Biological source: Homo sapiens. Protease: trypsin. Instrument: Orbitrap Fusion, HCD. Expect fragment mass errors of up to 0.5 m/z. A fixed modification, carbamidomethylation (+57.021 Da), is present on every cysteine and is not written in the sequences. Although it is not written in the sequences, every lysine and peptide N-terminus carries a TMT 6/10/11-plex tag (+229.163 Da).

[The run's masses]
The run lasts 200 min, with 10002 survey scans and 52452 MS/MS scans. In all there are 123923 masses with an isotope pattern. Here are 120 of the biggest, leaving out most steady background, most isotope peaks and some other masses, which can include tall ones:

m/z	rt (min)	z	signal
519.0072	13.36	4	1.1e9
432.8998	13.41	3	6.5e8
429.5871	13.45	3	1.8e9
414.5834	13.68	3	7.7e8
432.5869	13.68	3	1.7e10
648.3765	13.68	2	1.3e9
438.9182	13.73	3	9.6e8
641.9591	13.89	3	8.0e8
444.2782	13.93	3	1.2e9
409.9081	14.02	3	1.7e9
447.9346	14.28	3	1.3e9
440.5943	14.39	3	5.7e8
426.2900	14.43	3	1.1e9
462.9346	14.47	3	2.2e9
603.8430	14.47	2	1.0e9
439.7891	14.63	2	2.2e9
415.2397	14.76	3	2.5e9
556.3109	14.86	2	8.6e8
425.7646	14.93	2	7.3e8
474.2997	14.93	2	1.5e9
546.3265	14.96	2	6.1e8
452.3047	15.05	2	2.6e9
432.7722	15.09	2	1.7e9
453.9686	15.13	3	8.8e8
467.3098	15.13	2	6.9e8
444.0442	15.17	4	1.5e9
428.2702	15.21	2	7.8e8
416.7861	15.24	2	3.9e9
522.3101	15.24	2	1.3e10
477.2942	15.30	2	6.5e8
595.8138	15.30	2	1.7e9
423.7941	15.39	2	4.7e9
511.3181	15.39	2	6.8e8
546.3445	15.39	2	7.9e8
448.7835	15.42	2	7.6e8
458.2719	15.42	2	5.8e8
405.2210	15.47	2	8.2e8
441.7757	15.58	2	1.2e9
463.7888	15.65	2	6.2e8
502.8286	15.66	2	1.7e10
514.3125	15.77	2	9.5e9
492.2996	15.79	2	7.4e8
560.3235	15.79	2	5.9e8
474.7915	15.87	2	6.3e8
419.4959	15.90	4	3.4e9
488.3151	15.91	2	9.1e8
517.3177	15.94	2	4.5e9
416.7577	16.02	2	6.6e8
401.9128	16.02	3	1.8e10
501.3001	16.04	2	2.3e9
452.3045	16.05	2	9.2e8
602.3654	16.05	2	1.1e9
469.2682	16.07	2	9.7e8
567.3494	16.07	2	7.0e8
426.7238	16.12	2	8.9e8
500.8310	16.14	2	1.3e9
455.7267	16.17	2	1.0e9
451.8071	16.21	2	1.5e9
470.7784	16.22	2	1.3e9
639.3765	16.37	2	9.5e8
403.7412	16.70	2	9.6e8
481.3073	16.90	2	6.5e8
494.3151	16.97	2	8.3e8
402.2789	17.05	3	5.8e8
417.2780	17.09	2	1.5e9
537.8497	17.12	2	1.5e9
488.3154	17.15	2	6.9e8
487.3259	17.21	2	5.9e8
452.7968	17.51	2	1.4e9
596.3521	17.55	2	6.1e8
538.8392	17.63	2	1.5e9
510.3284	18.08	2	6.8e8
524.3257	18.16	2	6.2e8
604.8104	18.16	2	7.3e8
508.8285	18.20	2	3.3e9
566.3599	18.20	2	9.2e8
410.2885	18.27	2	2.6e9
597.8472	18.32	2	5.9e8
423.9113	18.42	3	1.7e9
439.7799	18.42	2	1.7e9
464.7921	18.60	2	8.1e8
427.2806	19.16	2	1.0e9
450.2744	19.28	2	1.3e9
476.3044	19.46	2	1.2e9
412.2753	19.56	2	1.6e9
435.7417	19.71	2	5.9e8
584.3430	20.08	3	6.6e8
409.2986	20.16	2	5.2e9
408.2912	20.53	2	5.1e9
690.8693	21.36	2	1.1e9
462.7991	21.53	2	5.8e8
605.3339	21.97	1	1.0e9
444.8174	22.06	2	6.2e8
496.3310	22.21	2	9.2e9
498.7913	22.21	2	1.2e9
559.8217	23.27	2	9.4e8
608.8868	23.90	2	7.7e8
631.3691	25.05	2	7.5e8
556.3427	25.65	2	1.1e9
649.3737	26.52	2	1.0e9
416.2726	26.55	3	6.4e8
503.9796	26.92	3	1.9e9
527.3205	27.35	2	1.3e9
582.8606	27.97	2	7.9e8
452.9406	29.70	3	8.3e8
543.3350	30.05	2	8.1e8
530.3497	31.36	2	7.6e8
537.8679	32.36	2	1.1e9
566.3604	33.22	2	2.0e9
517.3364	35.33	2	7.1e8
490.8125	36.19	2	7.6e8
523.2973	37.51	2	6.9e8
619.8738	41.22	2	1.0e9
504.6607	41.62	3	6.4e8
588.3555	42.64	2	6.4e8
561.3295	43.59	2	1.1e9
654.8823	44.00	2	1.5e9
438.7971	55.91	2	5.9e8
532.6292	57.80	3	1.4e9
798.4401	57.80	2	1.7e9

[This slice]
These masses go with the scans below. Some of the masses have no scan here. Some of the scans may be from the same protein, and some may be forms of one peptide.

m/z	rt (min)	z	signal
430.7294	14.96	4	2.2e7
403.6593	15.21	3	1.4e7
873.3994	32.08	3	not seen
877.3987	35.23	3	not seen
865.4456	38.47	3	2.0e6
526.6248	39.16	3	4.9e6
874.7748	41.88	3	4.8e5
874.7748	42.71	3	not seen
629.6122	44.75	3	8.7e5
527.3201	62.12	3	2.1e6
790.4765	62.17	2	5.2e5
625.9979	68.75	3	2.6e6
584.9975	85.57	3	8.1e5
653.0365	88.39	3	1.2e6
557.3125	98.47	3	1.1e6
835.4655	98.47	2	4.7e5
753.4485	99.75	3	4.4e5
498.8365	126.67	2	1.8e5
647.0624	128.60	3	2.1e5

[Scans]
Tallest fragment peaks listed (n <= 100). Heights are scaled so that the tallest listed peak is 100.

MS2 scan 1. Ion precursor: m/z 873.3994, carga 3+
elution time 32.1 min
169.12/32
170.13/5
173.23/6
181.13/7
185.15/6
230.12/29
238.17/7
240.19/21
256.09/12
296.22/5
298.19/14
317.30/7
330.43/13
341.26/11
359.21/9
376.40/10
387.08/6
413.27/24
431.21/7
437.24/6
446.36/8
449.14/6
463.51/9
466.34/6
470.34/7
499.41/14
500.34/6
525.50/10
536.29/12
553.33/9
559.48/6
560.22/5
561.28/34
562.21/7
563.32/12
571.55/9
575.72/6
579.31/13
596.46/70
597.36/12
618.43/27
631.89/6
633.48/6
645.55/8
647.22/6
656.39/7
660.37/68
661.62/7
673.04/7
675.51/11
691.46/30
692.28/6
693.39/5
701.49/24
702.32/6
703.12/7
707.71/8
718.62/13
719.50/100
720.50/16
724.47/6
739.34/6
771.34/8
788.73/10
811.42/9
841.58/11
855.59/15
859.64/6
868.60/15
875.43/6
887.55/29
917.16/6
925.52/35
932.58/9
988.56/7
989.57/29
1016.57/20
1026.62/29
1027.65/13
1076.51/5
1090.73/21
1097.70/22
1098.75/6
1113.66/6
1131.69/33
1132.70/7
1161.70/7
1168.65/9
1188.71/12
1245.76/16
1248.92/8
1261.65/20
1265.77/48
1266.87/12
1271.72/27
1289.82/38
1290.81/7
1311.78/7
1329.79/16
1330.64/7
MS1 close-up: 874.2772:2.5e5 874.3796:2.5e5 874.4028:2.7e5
Likeliest peptide: SEDGTPAEDGTPAATGGSQPPSM[Oxidation]GR
Estimated confidence: very high
Next best: none in contention
From: Myb-binding protein 1A (MYBBP1A, Q9BQG0)
Explained peaks: {"b1+": 317.30, "b2+": 446.36, "y4+": 466.34, "b3+": 561.28, "b3+ iso1": 562.21, "y5+": 563.32, "b4+": 618.43, "y6+": 660.37, "a5+": 691.46, "b5-H2O+": 701.49, "b5-H2O+ iso1": 702.32, "b5+": 719.50, "b5+ iso1": 720.50, "y8+": 875.43, "b7+": 887.55, "y9+": 932.58, "a8+": 988.56, "y10+": 989.57, "b8+": 1016.57, "y11+": 1090.73, "b9-H2O+": 1113.66, "b9+": 1131.69, "b9+ iso1": 1132.70, "y12+": 1161.70, "b10+": 1188.71, "a11+": 1261.65, "b11-H2O+": 1271.72, "b11+": 1289.82, "b11+ iso1": 1290.81, "y14+": 1329.79, "y14+ iso1": 1330.64}

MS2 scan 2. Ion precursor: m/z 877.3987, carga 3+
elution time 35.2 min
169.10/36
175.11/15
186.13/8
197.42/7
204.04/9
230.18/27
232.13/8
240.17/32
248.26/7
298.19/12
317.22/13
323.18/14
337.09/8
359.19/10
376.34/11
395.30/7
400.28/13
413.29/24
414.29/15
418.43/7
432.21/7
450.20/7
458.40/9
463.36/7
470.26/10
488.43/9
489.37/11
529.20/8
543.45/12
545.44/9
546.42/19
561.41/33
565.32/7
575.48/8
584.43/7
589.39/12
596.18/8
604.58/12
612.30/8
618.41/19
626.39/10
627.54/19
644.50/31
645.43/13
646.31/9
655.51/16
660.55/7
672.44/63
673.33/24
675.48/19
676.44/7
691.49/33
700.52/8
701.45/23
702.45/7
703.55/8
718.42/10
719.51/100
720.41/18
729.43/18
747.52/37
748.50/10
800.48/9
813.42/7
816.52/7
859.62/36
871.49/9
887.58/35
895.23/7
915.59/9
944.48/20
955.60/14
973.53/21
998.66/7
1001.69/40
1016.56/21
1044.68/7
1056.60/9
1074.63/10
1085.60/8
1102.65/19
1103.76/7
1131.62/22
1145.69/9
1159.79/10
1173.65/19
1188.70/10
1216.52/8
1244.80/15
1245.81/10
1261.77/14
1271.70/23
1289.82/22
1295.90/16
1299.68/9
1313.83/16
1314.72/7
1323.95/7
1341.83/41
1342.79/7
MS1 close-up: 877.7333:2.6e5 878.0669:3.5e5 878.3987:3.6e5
Likeliest peptide: SEDGTPAEDGTPAATGGSQPPS[Formyl]MGR
Estimated confidence: very low
Next best: SEDGTPAEDGTPAATGGS[Formyl]QPPSMGR [very low]; SEDGTPAEDGTPAAT[Formyl]GGSQPPSMGR [very low]
These differ only in where the modification sits.
From: Myb-binding protein 1A (MYBBP1A, Q9BQG0), if the peptide is right
Explained peaks for the first candidate: {"y1+": 175.11, "y2+": 232.13, "a2+": 418.43, "b3+": 561.41, "y5+": 575.48, "b4+": 618.41, "y6+": 672.44, "y6+ iso1": 673.33, "a5+": 691.49, "b5-H2O+": 701.45, "b5-H2O+ iso1": 702.45, "b5+": 719.51, "b5+ iso1": 720.41, "b13++": 729.43, "y7+": 800.48, "b6+": 816.52, "a7+": 859.62, "p-H2O+++": 871.49, "y8+ or b7+": 887.58, "y9+": 944.48, "y10+": 1001.69, "b8+": 1016.56, "y11-NH3+": 1085.60, "y11+": 1102.65, "y11+ iso1": 1103.76, "b9+": 1131.62, "y12+": 1173.65, "b10+": 1188.70, "y13+": 1244.80, "y13+ iso1": 1245.81, "b11-H2O+": 1271.70, "b11+": 1289.82, "y14+": 1341.83, "y14+ iso1": 1342.79}

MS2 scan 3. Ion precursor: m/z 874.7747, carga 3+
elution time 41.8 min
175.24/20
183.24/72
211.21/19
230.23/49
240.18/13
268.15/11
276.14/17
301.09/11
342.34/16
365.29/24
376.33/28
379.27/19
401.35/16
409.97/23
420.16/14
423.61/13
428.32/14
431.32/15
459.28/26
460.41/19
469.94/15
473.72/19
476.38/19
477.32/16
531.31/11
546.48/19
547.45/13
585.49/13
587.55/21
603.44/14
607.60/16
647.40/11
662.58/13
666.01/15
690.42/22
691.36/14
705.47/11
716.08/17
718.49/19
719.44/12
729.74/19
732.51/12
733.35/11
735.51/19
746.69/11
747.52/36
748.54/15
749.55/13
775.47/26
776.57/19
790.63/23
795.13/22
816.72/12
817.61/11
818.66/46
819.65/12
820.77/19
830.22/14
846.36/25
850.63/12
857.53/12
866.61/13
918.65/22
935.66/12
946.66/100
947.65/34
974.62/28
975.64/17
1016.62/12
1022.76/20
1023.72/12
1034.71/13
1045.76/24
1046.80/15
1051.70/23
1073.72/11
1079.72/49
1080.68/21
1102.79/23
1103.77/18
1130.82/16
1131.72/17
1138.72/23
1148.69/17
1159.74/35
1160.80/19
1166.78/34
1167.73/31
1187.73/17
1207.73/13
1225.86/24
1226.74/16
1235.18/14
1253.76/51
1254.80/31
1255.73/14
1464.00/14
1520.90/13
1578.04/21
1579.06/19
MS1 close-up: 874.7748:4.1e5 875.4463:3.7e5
Likeliest peptide: ASASGSGAQVGGPISSGSS[Formyl]ASSVTVTR
Estimated confidence: moderate
Next best: ASASGSGAQVGGPISSGS[Formyl]SASSVTVTR [very low]; ASASGSGAQVGGPIS[Formyl]SGSSASSVTVTR [very low]
These differ only in where the modification sits.
From: Prelamin-A/C (LMNA, P02545), if the peptide is right
Explained peaks for the first candidate: {"y1+": 175.24, "y4+": 476.38, "b4+": 546.48, "b5-H2O+": 585.49, "b5+": 603.44, "y6+": 662.58, "y15++ or y7-NH3+": 732.51, "b7+": 747.52, "b7+ iso1": 748.54, "y7+": 749.55, "a8+": 790.63, "b8+": 818.66, "b8+ iso1": 819.65, "y9-NH3+ or a9+": 918.65, "y9+": 935.66, "b9+": 946.66, "b9+ iso1": 947.65, "y10+": 1022.76, "y10+ iso1": 1023.72, "b10+": 1045.76, "b10+ iso1": 1046.80, "y11+": 1079.72, "y11+ iso1": 1080.68, "b11+": 1102.79, "b11+ iso1": 1103.77, "a12+": 1131.72, "y12-H2O+": 1148.69, "b12+": 1159.74, "b12+ iso1": 1160.80, "y12+": 1166.78, "y12+ iso1": 1167.73, "y13+": 1253.76, "y13+ iso1": 1254.80, "y15+": 1464.00, "y16+": 1520.90, "y17+": 1578.04, "y17+ iso1": 1579.06}

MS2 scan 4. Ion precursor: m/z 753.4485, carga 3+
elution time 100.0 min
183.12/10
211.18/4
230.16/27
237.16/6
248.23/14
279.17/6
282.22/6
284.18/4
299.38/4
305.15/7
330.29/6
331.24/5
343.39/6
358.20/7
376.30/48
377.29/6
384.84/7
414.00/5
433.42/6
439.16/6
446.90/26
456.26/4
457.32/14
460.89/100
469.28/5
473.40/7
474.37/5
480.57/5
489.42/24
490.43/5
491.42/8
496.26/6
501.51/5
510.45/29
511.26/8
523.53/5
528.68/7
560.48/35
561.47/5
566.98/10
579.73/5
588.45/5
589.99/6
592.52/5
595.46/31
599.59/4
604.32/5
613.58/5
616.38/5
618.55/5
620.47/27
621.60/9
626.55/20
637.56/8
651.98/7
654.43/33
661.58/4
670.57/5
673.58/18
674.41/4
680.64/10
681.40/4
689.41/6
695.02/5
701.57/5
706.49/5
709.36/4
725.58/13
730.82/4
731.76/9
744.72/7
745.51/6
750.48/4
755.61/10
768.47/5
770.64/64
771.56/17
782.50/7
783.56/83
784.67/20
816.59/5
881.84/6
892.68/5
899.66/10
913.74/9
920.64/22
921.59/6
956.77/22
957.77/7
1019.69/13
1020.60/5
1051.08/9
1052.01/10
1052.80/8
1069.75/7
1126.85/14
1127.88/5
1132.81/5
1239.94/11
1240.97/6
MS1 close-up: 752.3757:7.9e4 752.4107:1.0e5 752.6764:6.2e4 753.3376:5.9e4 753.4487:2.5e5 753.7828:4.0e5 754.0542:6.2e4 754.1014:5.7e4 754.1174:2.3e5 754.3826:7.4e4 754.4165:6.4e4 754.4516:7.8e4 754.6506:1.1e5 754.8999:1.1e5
Likeliest peptide: QVYYHVLGLGEPLALK
Estimated confidence: very high
Next best: none in contention
From: Nurim (NRM, Q8IXM6)
Explained peaks: {"y1+": 376.30, "y1+ iso1": 377.29, "b2+": 457.32, "b5++": 460.89, "y2+": 489.42, "y2+ iso1": 490.43, "b6++": 510.45, "y3+": 560.48, "y3+ iso1": 561.47, "b7++": 566.98, "a3+": 592.52, "b8++": 595.46, "b3+ or y10++": 620.47, "b9++": 651.98, "y4+": 673.58, "y4+ iso1": 674.41, "b10++": 680.64, "y5+": 770.64, "y5+ iso1": 771.56, "b4+": 783.56, "b4+ iso1": 784.67, "y6+": 899.66, "b5+": 920.64, "b5+ iso1": 921.59, "y7+": 956.77, "y7+ iso1": 957.77, "b6+": 1019.69, "b6+ iso1": 1020.60, "y8+": 1069.75, "y9+": 1126.85, "y9+ iso1": 1127.88, "b7+": 1132.81, "y10+": 1239.94, "y10+ iso1": 1240.97}

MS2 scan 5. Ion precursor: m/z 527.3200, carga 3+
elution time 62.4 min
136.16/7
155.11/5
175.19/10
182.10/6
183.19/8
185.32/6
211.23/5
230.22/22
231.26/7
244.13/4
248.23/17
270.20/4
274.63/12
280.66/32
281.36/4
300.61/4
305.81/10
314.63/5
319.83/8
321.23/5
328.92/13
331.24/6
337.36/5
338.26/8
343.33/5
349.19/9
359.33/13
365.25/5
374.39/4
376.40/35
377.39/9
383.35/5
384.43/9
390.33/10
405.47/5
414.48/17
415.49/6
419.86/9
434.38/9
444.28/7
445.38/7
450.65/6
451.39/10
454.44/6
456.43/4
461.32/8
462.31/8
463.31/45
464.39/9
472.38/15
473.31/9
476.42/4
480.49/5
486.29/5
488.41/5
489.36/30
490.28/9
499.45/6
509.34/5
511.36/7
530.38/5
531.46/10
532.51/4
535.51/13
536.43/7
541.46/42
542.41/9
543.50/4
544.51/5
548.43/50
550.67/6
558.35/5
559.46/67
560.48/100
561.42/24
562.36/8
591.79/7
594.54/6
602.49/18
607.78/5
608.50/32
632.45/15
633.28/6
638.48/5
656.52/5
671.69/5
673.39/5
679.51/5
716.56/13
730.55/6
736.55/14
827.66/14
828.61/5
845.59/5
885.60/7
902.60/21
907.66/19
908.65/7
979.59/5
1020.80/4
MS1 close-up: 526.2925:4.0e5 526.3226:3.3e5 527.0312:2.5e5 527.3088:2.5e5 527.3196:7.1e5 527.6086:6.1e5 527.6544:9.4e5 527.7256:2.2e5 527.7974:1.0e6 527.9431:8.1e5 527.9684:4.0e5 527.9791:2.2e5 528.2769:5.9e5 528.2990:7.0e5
Likeliest peptide: ELSPPPGLPSK
Estimated confidence: very high
Next best: none in contention
From: Kinesin-like protein KIF21A (KIF21A, Q7Z4S6)
Explained peaks: {"y3++ or b3++": 280.66, "b1+": 359.33, "y1+": 376.40, "y6++": 414.48, "b2+": 472.38, "a3+": 531.46, "b3-H2O+": 541.46, "b3+ or b9++": 559.46, "y3+": 560.48, "y3+ iso1": 561.42, "b4-H2O+": 638.48, "y5+": 730.55, "y6+": 827.66, "y6+ iso1": 828.61, "b7+": 907.66, "b7+ iso1": 908.65, "b8+": 1020.80}

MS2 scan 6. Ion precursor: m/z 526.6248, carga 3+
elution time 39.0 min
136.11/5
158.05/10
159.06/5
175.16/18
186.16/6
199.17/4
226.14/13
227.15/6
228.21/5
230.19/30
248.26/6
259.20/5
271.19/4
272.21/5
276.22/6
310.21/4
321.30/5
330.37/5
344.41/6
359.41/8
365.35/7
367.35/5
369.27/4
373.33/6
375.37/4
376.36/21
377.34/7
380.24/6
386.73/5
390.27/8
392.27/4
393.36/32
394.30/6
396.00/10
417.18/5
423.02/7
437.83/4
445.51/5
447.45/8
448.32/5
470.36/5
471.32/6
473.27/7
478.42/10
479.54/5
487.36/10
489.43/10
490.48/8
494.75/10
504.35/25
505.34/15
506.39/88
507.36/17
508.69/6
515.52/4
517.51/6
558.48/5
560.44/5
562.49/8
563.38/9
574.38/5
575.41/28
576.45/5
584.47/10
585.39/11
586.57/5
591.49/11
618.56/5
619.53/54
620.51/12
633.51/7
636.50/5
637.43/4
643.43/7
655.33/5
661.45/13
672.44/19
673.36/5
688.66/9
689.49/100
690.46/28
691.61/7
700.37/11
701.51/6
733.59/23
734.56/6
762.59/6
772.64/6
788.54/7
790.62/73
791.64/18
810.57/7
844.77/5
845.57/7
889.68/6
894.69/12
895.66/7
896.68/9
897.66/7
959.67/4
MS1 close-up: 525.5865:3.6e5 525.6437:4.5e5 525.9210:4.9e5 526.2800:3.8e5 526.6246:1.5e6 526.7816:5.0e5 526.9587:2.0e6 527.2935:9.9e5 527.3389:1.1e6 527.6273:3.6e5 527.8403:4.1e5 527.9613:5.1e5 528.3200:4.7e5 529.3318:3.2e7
Likeliest peptide: YLINGVNANNTR
Estimated confidence: very high
Next best: none in contention
From: Structural maintenance of chromosomes protein 2 (SMC2, O95347)
Explained peaks: {"immonium Y": 136.11, "y1+": 175.16, "y2+": 276.22, "a1+": 365.35, "y3-NH3+": 373.33, "y3+": 390.27, "b1+": 393.36, "b1+ iso1": 394.30, "b5++": 396.00, "a2+": 478.42, "y4-NH3+": 487.36, "y4+": 504.35, "b2+": 506.39, "b2+ iso1": 507.36, "y5+": 575.41, "y5+ iso1": 576.45, "y11-H2O++": 584.47, "a3+": 591.49, "b3+": 619.53, "b3+ iso1": 620.51, "y6-NH3+": 672.44, "y6-NH3+ iso1": 673.36, "y6+": 689.49, "y6+ iso1": 690.46, "b4+": 733.59, "b4+ iso1": 734.56, "y7+": 788.54, "b5+": 790.62, "b5+ iso1": 791.64, "y8+": 845.57, "b6+": 889.68, "y9+": 959.67}

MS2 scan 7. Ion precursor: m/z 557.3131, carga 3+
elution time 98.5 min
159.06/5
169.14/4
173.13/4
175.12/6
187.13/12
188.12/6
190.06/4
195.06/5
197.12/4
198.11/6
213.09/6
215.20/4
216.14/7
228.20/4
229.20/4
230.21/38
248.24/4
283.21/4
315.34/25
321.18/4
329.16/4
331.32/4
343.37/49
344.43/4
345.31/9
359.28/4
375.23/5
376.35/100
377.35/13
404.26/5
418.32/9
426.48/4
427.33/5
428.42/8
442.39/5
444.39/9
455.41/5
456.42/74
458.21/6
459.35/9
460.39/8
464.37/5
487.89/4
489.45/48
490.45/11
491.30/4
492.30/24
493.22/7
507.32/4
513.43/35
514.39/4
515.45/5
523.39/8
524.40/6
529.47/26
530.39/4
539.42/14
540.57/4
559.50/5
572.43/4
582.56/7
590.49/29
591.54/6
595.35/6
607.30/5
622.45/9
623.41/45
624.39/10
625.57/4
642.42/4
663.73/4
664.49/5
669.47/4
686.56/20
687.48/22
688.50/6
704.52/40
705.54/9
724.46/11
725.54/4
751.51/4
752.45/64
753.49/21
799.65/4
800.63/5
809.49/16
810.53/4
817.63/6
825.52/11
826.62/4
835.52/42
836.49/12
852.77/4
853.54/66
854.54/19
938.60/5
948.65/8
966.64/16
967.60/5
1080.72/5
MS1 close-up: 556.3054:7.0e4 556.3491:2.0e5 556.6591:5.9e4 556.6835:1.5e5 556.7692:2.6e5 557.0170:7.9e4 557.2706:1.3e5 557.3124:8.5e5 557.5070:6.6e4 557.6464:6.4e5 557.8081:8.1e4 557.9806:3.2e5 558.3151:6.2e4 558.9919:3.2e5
Likeliest peptide: DFMETLNTLK
Estimated confidence: very high
Next best: none in contention
From: Kinesin-like protein KIF21A (KIF21A, Q7Z4S6) (or a close relative)
Explained peaks: {"b1+": 345.31, "y1-NH3+": 359.28, "y1+": 376.35, "y1+ iso1": 377.35, "b5-H2O++": 418.32, "b5++": 427.33, "a2+": 464.37, "y2+": 489.45, "y2+ iso1": 490.45, "b2+": 492.30, "b2+ iso1": 493.22, "y3-H2O+": 572.43, "y3+": 590.49, "a3+": 595.35, "b3+": 623.41, "b3+ iso1": 624.39, "y4-H2O+": 686.56, "y4-NH3+": 687.48, "y4-NH3+ iso1": 688.50, "y4+": 704.52, "y4+ iso1": 705.54, "a4+": 724.46, "b4+": 752.45, "b4+ iso1": 753.49, "y5+": 817.63, "b5+": 853.54, "b5+ iso1": 854.54, "b6+": 966.64, "b6+ iso1": 967.60, "b7+": 1080.72}

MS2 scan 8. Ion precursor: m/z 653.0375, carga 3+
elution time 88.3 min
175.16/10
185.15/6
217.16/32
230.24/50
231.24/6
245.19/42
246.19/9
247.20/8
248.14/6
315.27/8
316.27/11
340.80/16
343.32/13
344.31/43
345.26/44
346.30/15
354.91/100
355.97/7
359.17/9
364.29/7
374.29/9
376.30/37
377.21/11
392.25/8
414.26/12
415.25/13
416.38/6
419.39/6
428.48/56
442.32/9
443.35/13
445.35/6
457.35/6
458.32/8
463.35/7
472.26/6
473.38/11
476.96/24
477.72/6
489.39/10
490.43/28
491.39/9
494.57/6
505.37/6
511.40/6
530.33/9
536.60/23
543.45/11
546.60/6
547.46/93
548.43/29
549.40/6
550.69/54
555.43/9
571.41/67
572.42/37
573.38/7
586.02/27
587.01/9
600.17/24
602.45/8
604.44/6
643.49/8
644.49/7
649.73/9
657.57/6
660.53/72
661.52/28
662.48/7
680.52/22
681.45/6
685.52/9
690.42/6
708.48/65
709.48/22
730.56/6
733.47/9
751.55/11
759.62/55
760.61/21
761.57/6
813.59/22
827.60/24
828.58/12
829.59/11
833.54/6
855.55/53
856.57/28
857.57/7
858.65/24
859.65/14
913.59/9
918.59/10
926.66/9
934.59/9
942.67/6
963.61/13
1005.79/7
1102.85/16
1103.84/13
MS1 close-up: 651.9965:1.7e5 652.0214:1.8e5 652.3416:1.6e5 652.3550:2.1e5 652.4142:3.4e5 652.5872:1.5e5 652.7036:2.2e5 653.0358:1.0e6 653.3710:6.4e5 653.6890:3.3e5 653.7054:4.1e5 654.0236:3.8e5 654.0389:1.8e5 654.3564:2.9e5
Likeliest peptide: DPEHFPFVVLGNK
Estimated confidence: very high
Next best: none in contention
From: Ras-related protein Rab-9B (RAB9B, Q9NP90)
Explained peaks: {"b1+": 345.26, "b4++": 354.91, "y1+": 376.30, "y1+ iso1": 377.21, "a2+": 414.26, "b5++": 428.48, "b2+": 442.32, "y2-NH3+": 473.38, "b6++": 476.96, "y2+": 490.43, "y2+ iso1": 491.39, "y3+": 547.46, "y3+ iso1": 548.43, "b7++": 550.69, "b3+": 571.41, "b8++": 600.17, "y4-NH3+": 643.49, "b9++": 649.73, "y4+": 660.53, "y4+ iso1": 661.52, "b4-H2O+": 690.42, "b4+": 708.48, "b4+ iso1": 709.48, "y5+": 759.62, "y5+ iso1": 760.61, "b5+": 855.55, "b5+ iso1": 856.57, "y6+": 858.65, "y6+ iso1": 859.65, "b6-H2O+": 934.59, "y7+": 1005.79, "y8+": 1102.85, "y8+ iso1": 1103.84}

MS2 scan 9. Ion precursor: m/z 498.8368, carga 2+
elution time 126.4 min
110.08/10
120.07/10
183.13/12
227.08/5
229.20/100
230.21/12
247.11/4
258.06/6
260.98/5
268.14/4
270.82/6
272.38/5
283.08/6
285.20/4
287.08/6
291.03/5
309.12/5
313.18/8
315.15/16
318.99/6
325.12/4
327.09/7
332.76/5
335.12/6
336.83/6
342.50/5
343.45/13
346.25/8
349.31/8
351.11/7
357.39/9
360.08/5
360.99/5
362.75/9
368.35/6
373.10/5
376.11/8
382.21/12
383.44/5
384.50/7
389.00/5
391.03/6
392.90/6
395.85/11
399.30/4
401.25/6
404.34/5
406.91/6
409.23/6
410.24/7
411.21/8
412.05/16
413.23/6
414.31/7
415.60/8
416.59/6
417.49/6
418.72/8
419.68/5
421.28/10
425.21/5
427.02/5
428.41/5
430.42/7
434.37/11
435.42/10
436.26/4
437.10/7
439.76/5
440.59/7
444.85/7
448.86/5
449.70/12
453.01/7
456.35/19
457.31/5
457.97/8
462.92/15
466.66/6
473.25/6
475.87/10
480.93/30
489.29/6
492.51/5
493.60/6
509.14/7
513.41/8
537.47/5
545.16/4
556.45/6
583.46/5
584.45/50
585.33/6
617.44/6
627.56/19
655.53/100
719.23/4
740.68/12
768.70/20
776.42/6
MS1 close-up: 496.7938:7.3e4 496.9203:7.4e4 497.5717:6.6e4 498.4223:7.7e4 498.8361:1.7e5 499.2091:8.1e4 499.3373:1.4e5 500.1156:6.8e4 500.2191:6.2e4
Likeliest peptide: LLGAALPL
Estimated confidence: high
Next best: none in contention
From: Myb-binding protein 1A (MYBBP1A, Q9BQG0)
Explained peaks: {"y2+": 229.20, "b1+": 343.45, "a2+": 428.41, "b2+": 456.35, "b2+ iso1": 457.31, "b3+": 513.41, "b4+": 584.45, "b4+ iso1": 585.33, "b5+": 655.53, "b6+": 768.70}

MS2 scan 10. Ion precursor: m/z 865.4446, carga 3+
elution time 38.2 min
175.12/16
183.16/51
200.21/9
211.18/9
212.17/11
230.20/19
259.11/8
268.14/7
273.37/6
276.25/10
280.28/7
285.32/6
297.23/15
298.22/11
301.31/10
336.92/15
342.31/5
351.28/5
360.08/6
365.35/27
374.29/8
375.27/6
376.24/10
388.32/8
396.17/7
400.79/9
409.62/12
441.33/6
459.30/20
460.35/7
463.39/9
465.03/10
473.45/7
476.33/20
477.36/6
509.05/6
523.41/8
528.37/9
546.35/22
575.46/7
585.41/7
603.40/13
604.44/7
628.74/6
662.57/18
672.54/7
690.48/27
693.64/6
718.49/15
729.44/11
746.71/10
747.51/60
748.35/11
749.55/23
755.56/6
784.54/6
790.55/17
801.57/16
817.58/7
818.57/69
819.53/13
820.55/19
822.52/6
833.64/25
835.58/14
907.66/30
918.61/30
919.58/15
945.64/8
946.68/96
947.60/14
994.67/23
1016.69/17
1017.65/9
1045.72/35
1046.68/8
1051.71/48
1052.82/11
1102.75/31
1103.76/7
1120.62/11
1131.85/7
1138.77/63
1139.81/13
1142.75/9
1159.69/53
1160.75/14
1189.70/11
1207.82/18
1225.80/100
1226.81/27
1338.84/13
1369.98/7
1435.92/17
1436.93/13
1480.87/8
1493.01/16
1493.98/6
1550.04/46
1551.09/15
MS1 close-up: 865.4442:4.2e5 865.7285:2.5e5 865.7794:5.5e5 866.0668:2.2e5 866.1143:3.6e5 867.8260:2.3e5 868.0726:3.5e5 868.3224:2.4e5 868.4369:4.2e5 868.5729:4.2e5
Likeliest peptide: ASASGSGAQVGGPISSGSSASSVTVTR
Estimated confidence: very high
Next best: none in contention
From: Prelamin-A/C (LMNA, P02545)
Explained peaks: {"a1+": 273.37, "y2+": 276.25, "b1+": 301.31, "b2+": 388.32, "b3-H2O+": 441.33, "y4+": 476.33, "y4+ iso1": 477.36, "b10++": 523.41, "b4-H2O+": 528.37, "b4+": 546.35, "y5+": 575.46, "b5-H2O+": 585.41, "b5+": 603.40, "y6+": 662.57, "b6-H2O+": 672.54, "b6+": 690.48, "y15++": 718.49, "b7+": 747.51, "b7+ iso1": 748.35, "y7+": 749.55, "a8+": 790.55, "b8+": 818.57, "b8+ iso1": 819.53, "y8+": 820.55, "b18-H2O++": 835.58, "y9+": 907.66, "a9+": 918.61, "b9+": 946.68, "b9+ iso1": 947.60, "y10+": 994.67, "b10+": 1045.72, "b10+ iso1": 1046.68, "y11+": 1051.71, "y11+ iso1": 1052.82, "b11+": 1102.75, "b11+ iso1": 1103.76, "a12+": 1131.85, "y12+": 1138.77, "y12+ iso1": 1139.81, "b12-NH3+": 1142.75, "b12+": 1159.69, "b12+ iso1": 1160.75, "y13+": 1225.80, "y13+ iso1": 1226.81, "y14+": 1338.84, "b14+": 1369.98, "y15+": 1435.92, "y15+ iso1": 1436.93, "y16+": 1493.01, "y16+ iso1": 1493.98, "y17+": 1550.04, "y17+ iso1": 1551.09}

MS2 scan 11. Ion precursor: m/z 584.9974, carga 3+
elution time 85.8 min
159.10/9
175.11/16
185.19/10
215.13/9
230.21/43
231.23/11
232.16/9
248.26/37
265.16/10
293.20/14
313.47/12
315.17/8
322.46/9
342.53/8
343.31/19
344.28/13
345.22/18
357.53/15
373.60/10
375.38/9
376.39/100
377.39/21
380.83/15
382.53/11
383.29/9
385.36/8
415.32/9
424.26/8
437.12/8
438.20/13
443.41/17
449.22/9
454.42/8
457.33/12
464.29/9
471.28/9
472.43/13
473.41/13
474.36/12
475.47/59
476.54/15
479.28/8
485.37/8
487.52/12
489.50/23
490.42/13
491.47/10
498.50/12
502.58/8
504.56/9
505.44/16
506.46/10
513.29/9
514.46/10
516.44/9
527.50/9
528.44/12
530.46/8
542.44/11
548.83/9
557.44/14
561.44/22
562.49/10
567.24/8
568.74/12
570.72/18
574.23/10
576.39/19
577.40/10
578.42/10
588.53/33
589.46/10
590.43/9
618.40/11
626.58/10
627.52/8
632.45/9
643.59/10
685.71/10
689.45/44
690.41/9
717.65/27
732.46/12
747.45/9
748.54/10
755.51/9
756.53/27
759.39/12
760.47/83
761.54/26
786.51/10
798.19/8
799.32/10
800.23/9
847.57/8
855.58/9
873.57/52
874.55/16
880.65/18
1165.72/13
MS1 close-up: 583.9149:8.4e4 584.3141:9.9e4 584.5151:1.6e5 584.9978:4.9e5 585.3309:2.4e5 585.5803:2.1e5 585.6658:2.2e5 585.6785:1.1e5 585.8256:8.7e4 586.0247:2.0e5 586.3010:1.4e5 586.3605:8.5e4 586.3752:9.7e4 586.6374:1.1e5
Likeliest peptide: DSEQALYELVK
Estimated confidence: very high
Next best: none in contention
From: Mesoderm induction early response protein 2 (MIER2, Q8N344)
Explained peaks: {"b1+": 345.22, "y1+": 376.39, "y1+ iso1": 377.39, "b5++": 380.83, "y2+": 475.47, "y2+ iso1": 476.54, "b3+": 561.44, "b3+ iso1": 562.49, "y3+": 588.53, "y3+ iso1": 589.46, "b4+ or b10++": 689.45, "y4+": 717.65, "b5+": 760.47, "b5+ iso1": 761.54, "b6-H2O+": 855.58, "b6+": 873.57, "b6+ iso1": 874.55, "y5+": 880.65, "b8+": 1165.72}

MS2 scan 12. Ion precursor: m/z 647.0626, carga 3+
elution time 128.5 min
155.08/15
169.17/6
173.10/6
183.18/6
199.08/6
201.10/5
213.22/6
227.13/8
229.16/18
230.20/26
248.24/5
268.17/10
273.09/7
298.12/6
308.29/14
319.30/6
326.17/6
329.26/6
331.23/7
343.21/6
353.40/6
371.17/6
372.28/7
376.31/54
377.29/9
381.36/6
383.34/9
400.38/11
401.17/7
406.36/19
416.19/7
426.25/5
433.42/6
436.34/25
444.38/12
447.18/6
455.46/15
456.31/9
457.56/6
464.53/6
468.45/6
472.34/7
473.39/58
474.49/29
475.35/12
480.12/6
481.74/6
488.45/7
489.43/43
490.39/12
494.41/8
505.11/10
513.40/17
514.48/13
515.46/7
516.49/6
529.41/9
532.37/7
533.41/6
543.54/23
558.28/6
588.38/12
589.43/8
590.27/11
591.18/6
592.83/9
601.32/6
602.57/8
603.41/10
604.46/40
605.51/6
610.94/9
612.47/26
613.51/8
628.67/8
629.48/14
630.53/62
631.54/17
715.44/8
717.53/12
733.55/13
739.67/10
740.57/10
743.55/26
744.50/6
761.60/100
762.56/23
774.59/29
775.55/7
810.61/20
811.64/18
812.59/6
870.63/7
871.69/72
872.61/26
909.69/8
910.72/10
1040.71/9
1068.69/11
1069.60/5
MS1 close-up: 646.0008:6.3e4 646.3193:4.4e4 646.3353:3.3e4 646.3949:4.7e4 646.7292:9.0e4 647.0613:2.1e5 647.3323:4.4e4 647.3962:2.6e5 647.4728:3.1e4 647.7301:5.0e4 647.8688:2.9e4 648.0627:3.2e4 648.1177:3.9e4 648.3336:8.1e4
Likeliest peptide: TLVSMPPLPGLDLK
Estimated confidence: very high
Next best: none in contention
From: DNA-binding protein RFX5 (RFX5, P48382)
Explained peaks: {"b1+": 331.23, "y1+": 376.31, "y1+ iso1": 377.29, "y6++": 436.34, "b2+": 444.38, "y2+": 489.43, "y2+ iso1": 490.39, "b3+": 543.54, "y9++": 590.27, "y3+": 604.46, "y3+ iso1": 605.51, "b4+": 630.53, "b4+ iso1": 631.54, "y4+": 717.53, "a5+": 733.55, "y12-H2O++": 739.67, "b5-H2O+": 743.55, "b5-H2O+ iso1": 744.50, "b5+": 761.60, "b5+ iso1": 762.56, "y5+": 774.59, "y5+ iso1": 775.55, "y6+": 871.69, "y6+ iso1": 872.61, "b8+": 1068.69, "b8+ iso1": 1069.60}

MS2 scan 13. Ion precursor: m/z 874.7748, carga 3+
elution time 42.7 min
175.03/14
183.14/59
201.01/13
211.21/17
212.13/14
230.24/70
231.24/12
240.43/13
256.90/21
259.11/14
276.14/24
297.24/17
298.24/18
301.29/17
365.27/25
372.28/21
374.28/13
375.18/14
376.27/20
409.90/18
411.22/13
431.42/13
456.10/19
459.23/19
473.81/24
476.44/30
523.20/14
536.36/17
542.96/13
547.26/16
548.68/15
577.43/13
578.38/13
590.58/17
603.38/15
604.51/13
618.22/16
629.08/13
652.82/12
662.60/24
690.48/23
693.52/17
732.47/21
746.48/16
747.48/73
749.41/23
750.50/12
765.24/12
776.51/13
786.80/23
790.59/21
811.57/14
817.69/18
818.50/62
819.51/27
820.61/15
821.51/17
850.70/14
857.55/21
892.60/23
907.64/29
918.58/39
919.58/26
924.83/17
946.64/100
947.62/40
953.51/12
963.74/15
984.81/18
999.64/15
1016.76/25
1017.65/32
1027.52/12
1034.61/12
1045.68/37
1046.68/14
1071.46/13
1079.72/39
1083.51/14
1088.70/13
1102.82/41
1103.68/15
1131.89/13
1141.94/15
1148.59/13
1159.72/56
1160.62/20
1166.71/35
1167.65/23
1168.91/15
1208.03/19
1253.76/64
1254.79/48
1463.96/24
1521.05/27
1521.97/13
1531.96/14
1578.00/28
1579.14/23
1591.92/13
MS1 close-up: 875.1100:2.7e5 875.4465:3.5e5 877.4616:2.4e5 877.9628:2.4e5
Compared with scan 10, the neutral mass is about 27.99 Da heavier. Recurring here: that scan's b9+, b10+, b11+, b12+, y4+, y6+, y8+ and y9+. Moved by the same mass: that scan's y11+ to 1079.72, y12+ to 1166.71, y13+ to 1253.76, y15+ to 1463.96, y17+ to 1578.00.
Likeliest peptide: ASASGSGAQVGGPISSGS[Formyl]SASSVTVTR
Estimated confidence: low
Next best: ASASGSGAQVGGPISS[Formyl]GSSASSVTVTR [very low]; ASASGSGAQVGGPISSGSS[Formyl]ASSVTVTR [very low]
These differ only in where the modification sits.
From: Prelamin-A/C (LMNA, P02545)
Explained peaks for the first candidate: {"b1+": 301.29, "a3+": 431.42, "y4+": 476.44, "b5+": 603.38, "b13++": 629.08, "y6+": 662.60, "b6+": 690.48, "y15++ or y7-NH3+": 732.47, "b7+": 747.48, "a8+": 790.59, "b8+": 818.50, "b8+ iso1": 819.51, "y8+": 820.61, "y9+": 907.64, "b9+": 946.64, "b9+ iso1": 947.62, "a10+": 1017.65, "b10+": 1045.68, "b10+ iso1": 1046.68, "y11+": 1079.72, "b11+": 1102.82, "b11+ iso1": 1103.68, "b12+": 1159.72, "b12+ iso1": 1160.62, "y12+": 1166.71, "y12+ iso1": 1167.65, "y13+": 1253.76, "y13+ iso1": 1254.79, "y15+": 1463.96, "y17+": 1578.00, "y17+ iso1": 1579.14}

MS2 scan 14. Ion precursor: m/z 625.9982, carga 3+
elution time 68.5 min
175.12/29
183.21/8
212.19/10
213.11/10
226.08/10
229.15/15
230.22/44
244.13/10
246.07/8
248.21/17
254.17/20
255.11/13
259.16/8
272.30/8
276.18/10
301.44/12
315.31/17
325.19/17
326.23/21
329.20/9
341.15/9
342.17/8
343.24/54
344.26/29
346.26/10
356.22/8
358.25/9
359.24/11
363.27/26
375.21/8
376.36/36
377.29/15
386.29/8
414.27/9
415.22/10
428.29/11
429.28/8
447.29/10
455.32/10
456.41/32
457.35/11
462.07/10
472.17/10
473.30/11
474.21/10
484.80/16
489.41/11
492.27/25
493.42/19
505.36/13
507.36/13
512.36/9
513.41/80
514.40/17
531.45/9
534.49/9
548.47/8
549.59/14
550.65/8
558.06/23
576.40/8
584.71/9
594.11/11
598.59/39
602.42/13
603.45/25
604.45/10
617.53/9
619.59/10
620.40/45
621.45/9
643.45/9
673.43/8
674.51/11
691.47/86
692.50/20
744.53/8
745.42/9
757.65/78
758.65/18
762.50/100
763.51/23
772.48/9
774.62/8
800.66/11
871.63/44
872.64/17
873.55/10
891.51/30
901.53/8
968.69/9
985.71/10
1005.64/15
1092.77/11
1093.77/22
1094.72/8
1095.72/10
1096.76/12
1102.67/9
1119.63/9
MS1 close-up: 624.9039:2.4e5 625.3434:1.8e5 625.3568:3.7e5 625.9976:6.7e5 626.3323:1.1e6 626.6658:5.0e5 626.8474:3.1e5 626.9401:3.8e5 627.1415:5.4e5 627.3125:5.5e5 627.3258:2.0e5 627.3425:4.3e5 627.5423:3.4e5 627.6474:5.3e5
Likeliest peptide: LIGLMNNEAAQESTR
Estimated confidence: very high
Next best: none in contention
From: Serine/threonine-protein kinase VRK2 (VRK2, Q86Y07)
Explained peaks: {"y1+": 175.12, "y2-NH3+": 259.16, "y2+": 276.18, "a1+": 315.31, "b1+": 343.24, "y3-NH3+ or y6++": 346.26, "y3+": 363.27, "b2+": 456.41, "b2+ iso1": 457.35, "y4+": 492.27, "b3+": 513.41, "b3+ iso1": 514.40, "b8++": 558.06, "y5+": 620.40, "y5+ iso1": 621.45, "y6+": 691.47, "y6+ iso1": 692.50, "b12++ or b5+": 757.65, "y7+": 762.50, "y7+ iso1": 763.51, "b6+": 871.63, "b6+ iso1": 872.64, "y8+": 891.51, "b7+": 985.71, "y10+": 1119.63}

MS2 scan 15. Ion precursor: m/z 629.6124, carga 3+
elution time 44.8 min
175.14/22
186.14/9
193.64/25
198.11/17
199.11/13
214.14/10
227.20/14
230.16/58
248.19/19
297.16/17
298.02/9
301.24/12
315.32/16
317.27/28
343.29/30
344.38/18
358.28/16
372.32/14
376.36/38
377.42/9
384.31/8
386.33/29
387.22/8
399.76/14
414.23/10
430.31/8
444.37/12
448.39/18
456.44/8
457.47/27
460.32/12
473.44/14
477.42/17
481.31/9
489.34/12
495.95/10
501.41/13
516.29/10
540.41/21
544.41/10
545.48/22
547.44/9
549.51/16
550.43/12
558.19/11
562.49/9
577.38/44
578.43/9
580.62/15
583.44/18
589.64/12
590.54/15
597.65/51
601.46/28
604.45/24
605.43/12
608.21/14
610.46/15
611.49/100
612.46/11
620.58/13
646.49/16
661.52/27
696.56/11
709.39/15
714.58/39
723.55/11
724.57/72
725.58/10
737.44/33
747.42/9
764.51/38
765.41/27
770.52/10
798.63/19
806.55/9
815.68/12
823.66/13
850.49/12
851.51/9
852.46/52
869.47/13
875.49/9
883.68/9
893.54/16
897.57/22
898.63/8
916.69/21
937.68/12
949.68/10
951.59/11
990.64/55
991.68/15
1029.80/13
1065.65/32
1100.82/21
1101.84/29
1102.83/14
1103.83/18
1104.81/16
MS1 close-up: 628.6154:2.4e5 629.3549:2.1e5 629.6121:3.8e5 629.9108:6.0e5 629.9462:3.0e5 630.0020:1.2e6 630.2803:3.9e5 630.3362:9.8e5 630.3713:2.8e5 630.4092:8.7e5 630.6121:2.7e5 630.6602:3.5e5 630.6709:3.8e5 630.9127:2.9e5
Likeliest peptide: SPYCCPECGVLCR
Estimated confidence: very high
Next best: none in contention
From: Zinc finger protein 592 (ZNF592, Q92610)
Explained peaks: {"y1+": 175.14, "b1+ or y2-H2O+": 317.27, "a2+": 386.33, "y3-H2O+": 430.31, "y3+": 448.39, "y8++": 495.95, "y4+": 547.44, "b7++": 562.49, "b3+": 577.38, "b3+ iso1": 578.43, "y5+": 604.45, "y5+ iso1": 605.43, "b4+ or y11++": 737.44, "y6+": 764.51, "y7+": 893.54, "b5+": 897.57, "b5+ iso1": 898.63, "y8+": 990.64, "y8+ iso1": 991.68}

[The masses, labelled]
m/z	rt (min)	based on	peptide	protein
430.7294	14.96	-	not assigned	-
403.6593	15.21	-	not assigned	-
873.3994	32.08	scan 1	SEDGTPAEDGTPAATGGSQPPSM[Oxidation]GR	MYBBP1A
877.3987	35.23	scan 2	SEDGTPAEDGTPAATGGSQPPS[Formyl]MGR (only a guess)	MYBBP1A, if the peptide is right
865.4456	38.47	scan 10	ASASGSGAQVGGPISSGSSASSVTVTR	LMNA
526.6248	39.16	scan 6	YLINGVNANNTR	SMC2
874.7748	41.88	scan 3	ASASGSGAQVGGPISSGSS[Formyl]ASSVTVTR (uncertain)	LMNA, if the peptide is right
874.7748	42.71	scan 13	ASASGSGAQVGGPISSGS[Formyl]SASSVTVTR (site uncertain)	LMNA
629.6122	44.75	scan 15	SPYCCPECGVLCR	ZNF592
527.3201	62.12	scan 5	ELSPPPGLPSK	KIF21A
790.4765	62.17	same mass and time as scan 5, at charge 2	ELSPPPGLPSK	KIF21A
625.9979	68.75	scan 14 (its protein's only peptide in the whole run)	LIGLMNNEAAQESTR	VRK2 (rests on one peptide)
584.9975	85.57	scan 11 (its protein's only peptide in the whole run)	DSEQALYELVK	MIER2 (rests on one peptide)
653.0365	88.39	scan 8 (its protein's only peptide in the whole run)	DPEHFPFVVLGNK	RAB9B (rests on one peptide)
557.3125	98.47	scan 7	DFMETLNTLK	KIF21A (or a close relative)
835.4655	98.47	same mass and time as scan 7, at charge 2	DFMETLNTLK	KIF21A (or a close relative)
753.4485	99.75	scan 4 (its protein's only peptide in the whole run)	QVYYHVLGLGEPLALK	NRM (rests on one peptide)
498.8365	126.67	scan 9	LLGAALPL	MYBBP1A
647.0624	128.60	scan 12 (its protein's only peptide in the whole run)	TLVSMPPLPGLDLK	RFX5 (rests on one peptide)

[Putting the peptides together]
- Scans 1 and 9: 2 peptides of Myb-binding protein 1A (MYBBP1A, Q9BQG0). These scans cover residues 308-315 and 1186-1210 of its 1328 residues. Scan 2 may belong here too.
- Scans 5 and 7: 2 peptides of Kinesin-like protein KIF21A (KIF21A, Q7Z4S6). These scans cover residues 354-363 and 1210-1220 of its 1674 residues. 1 of the peptides could also come from a close relative.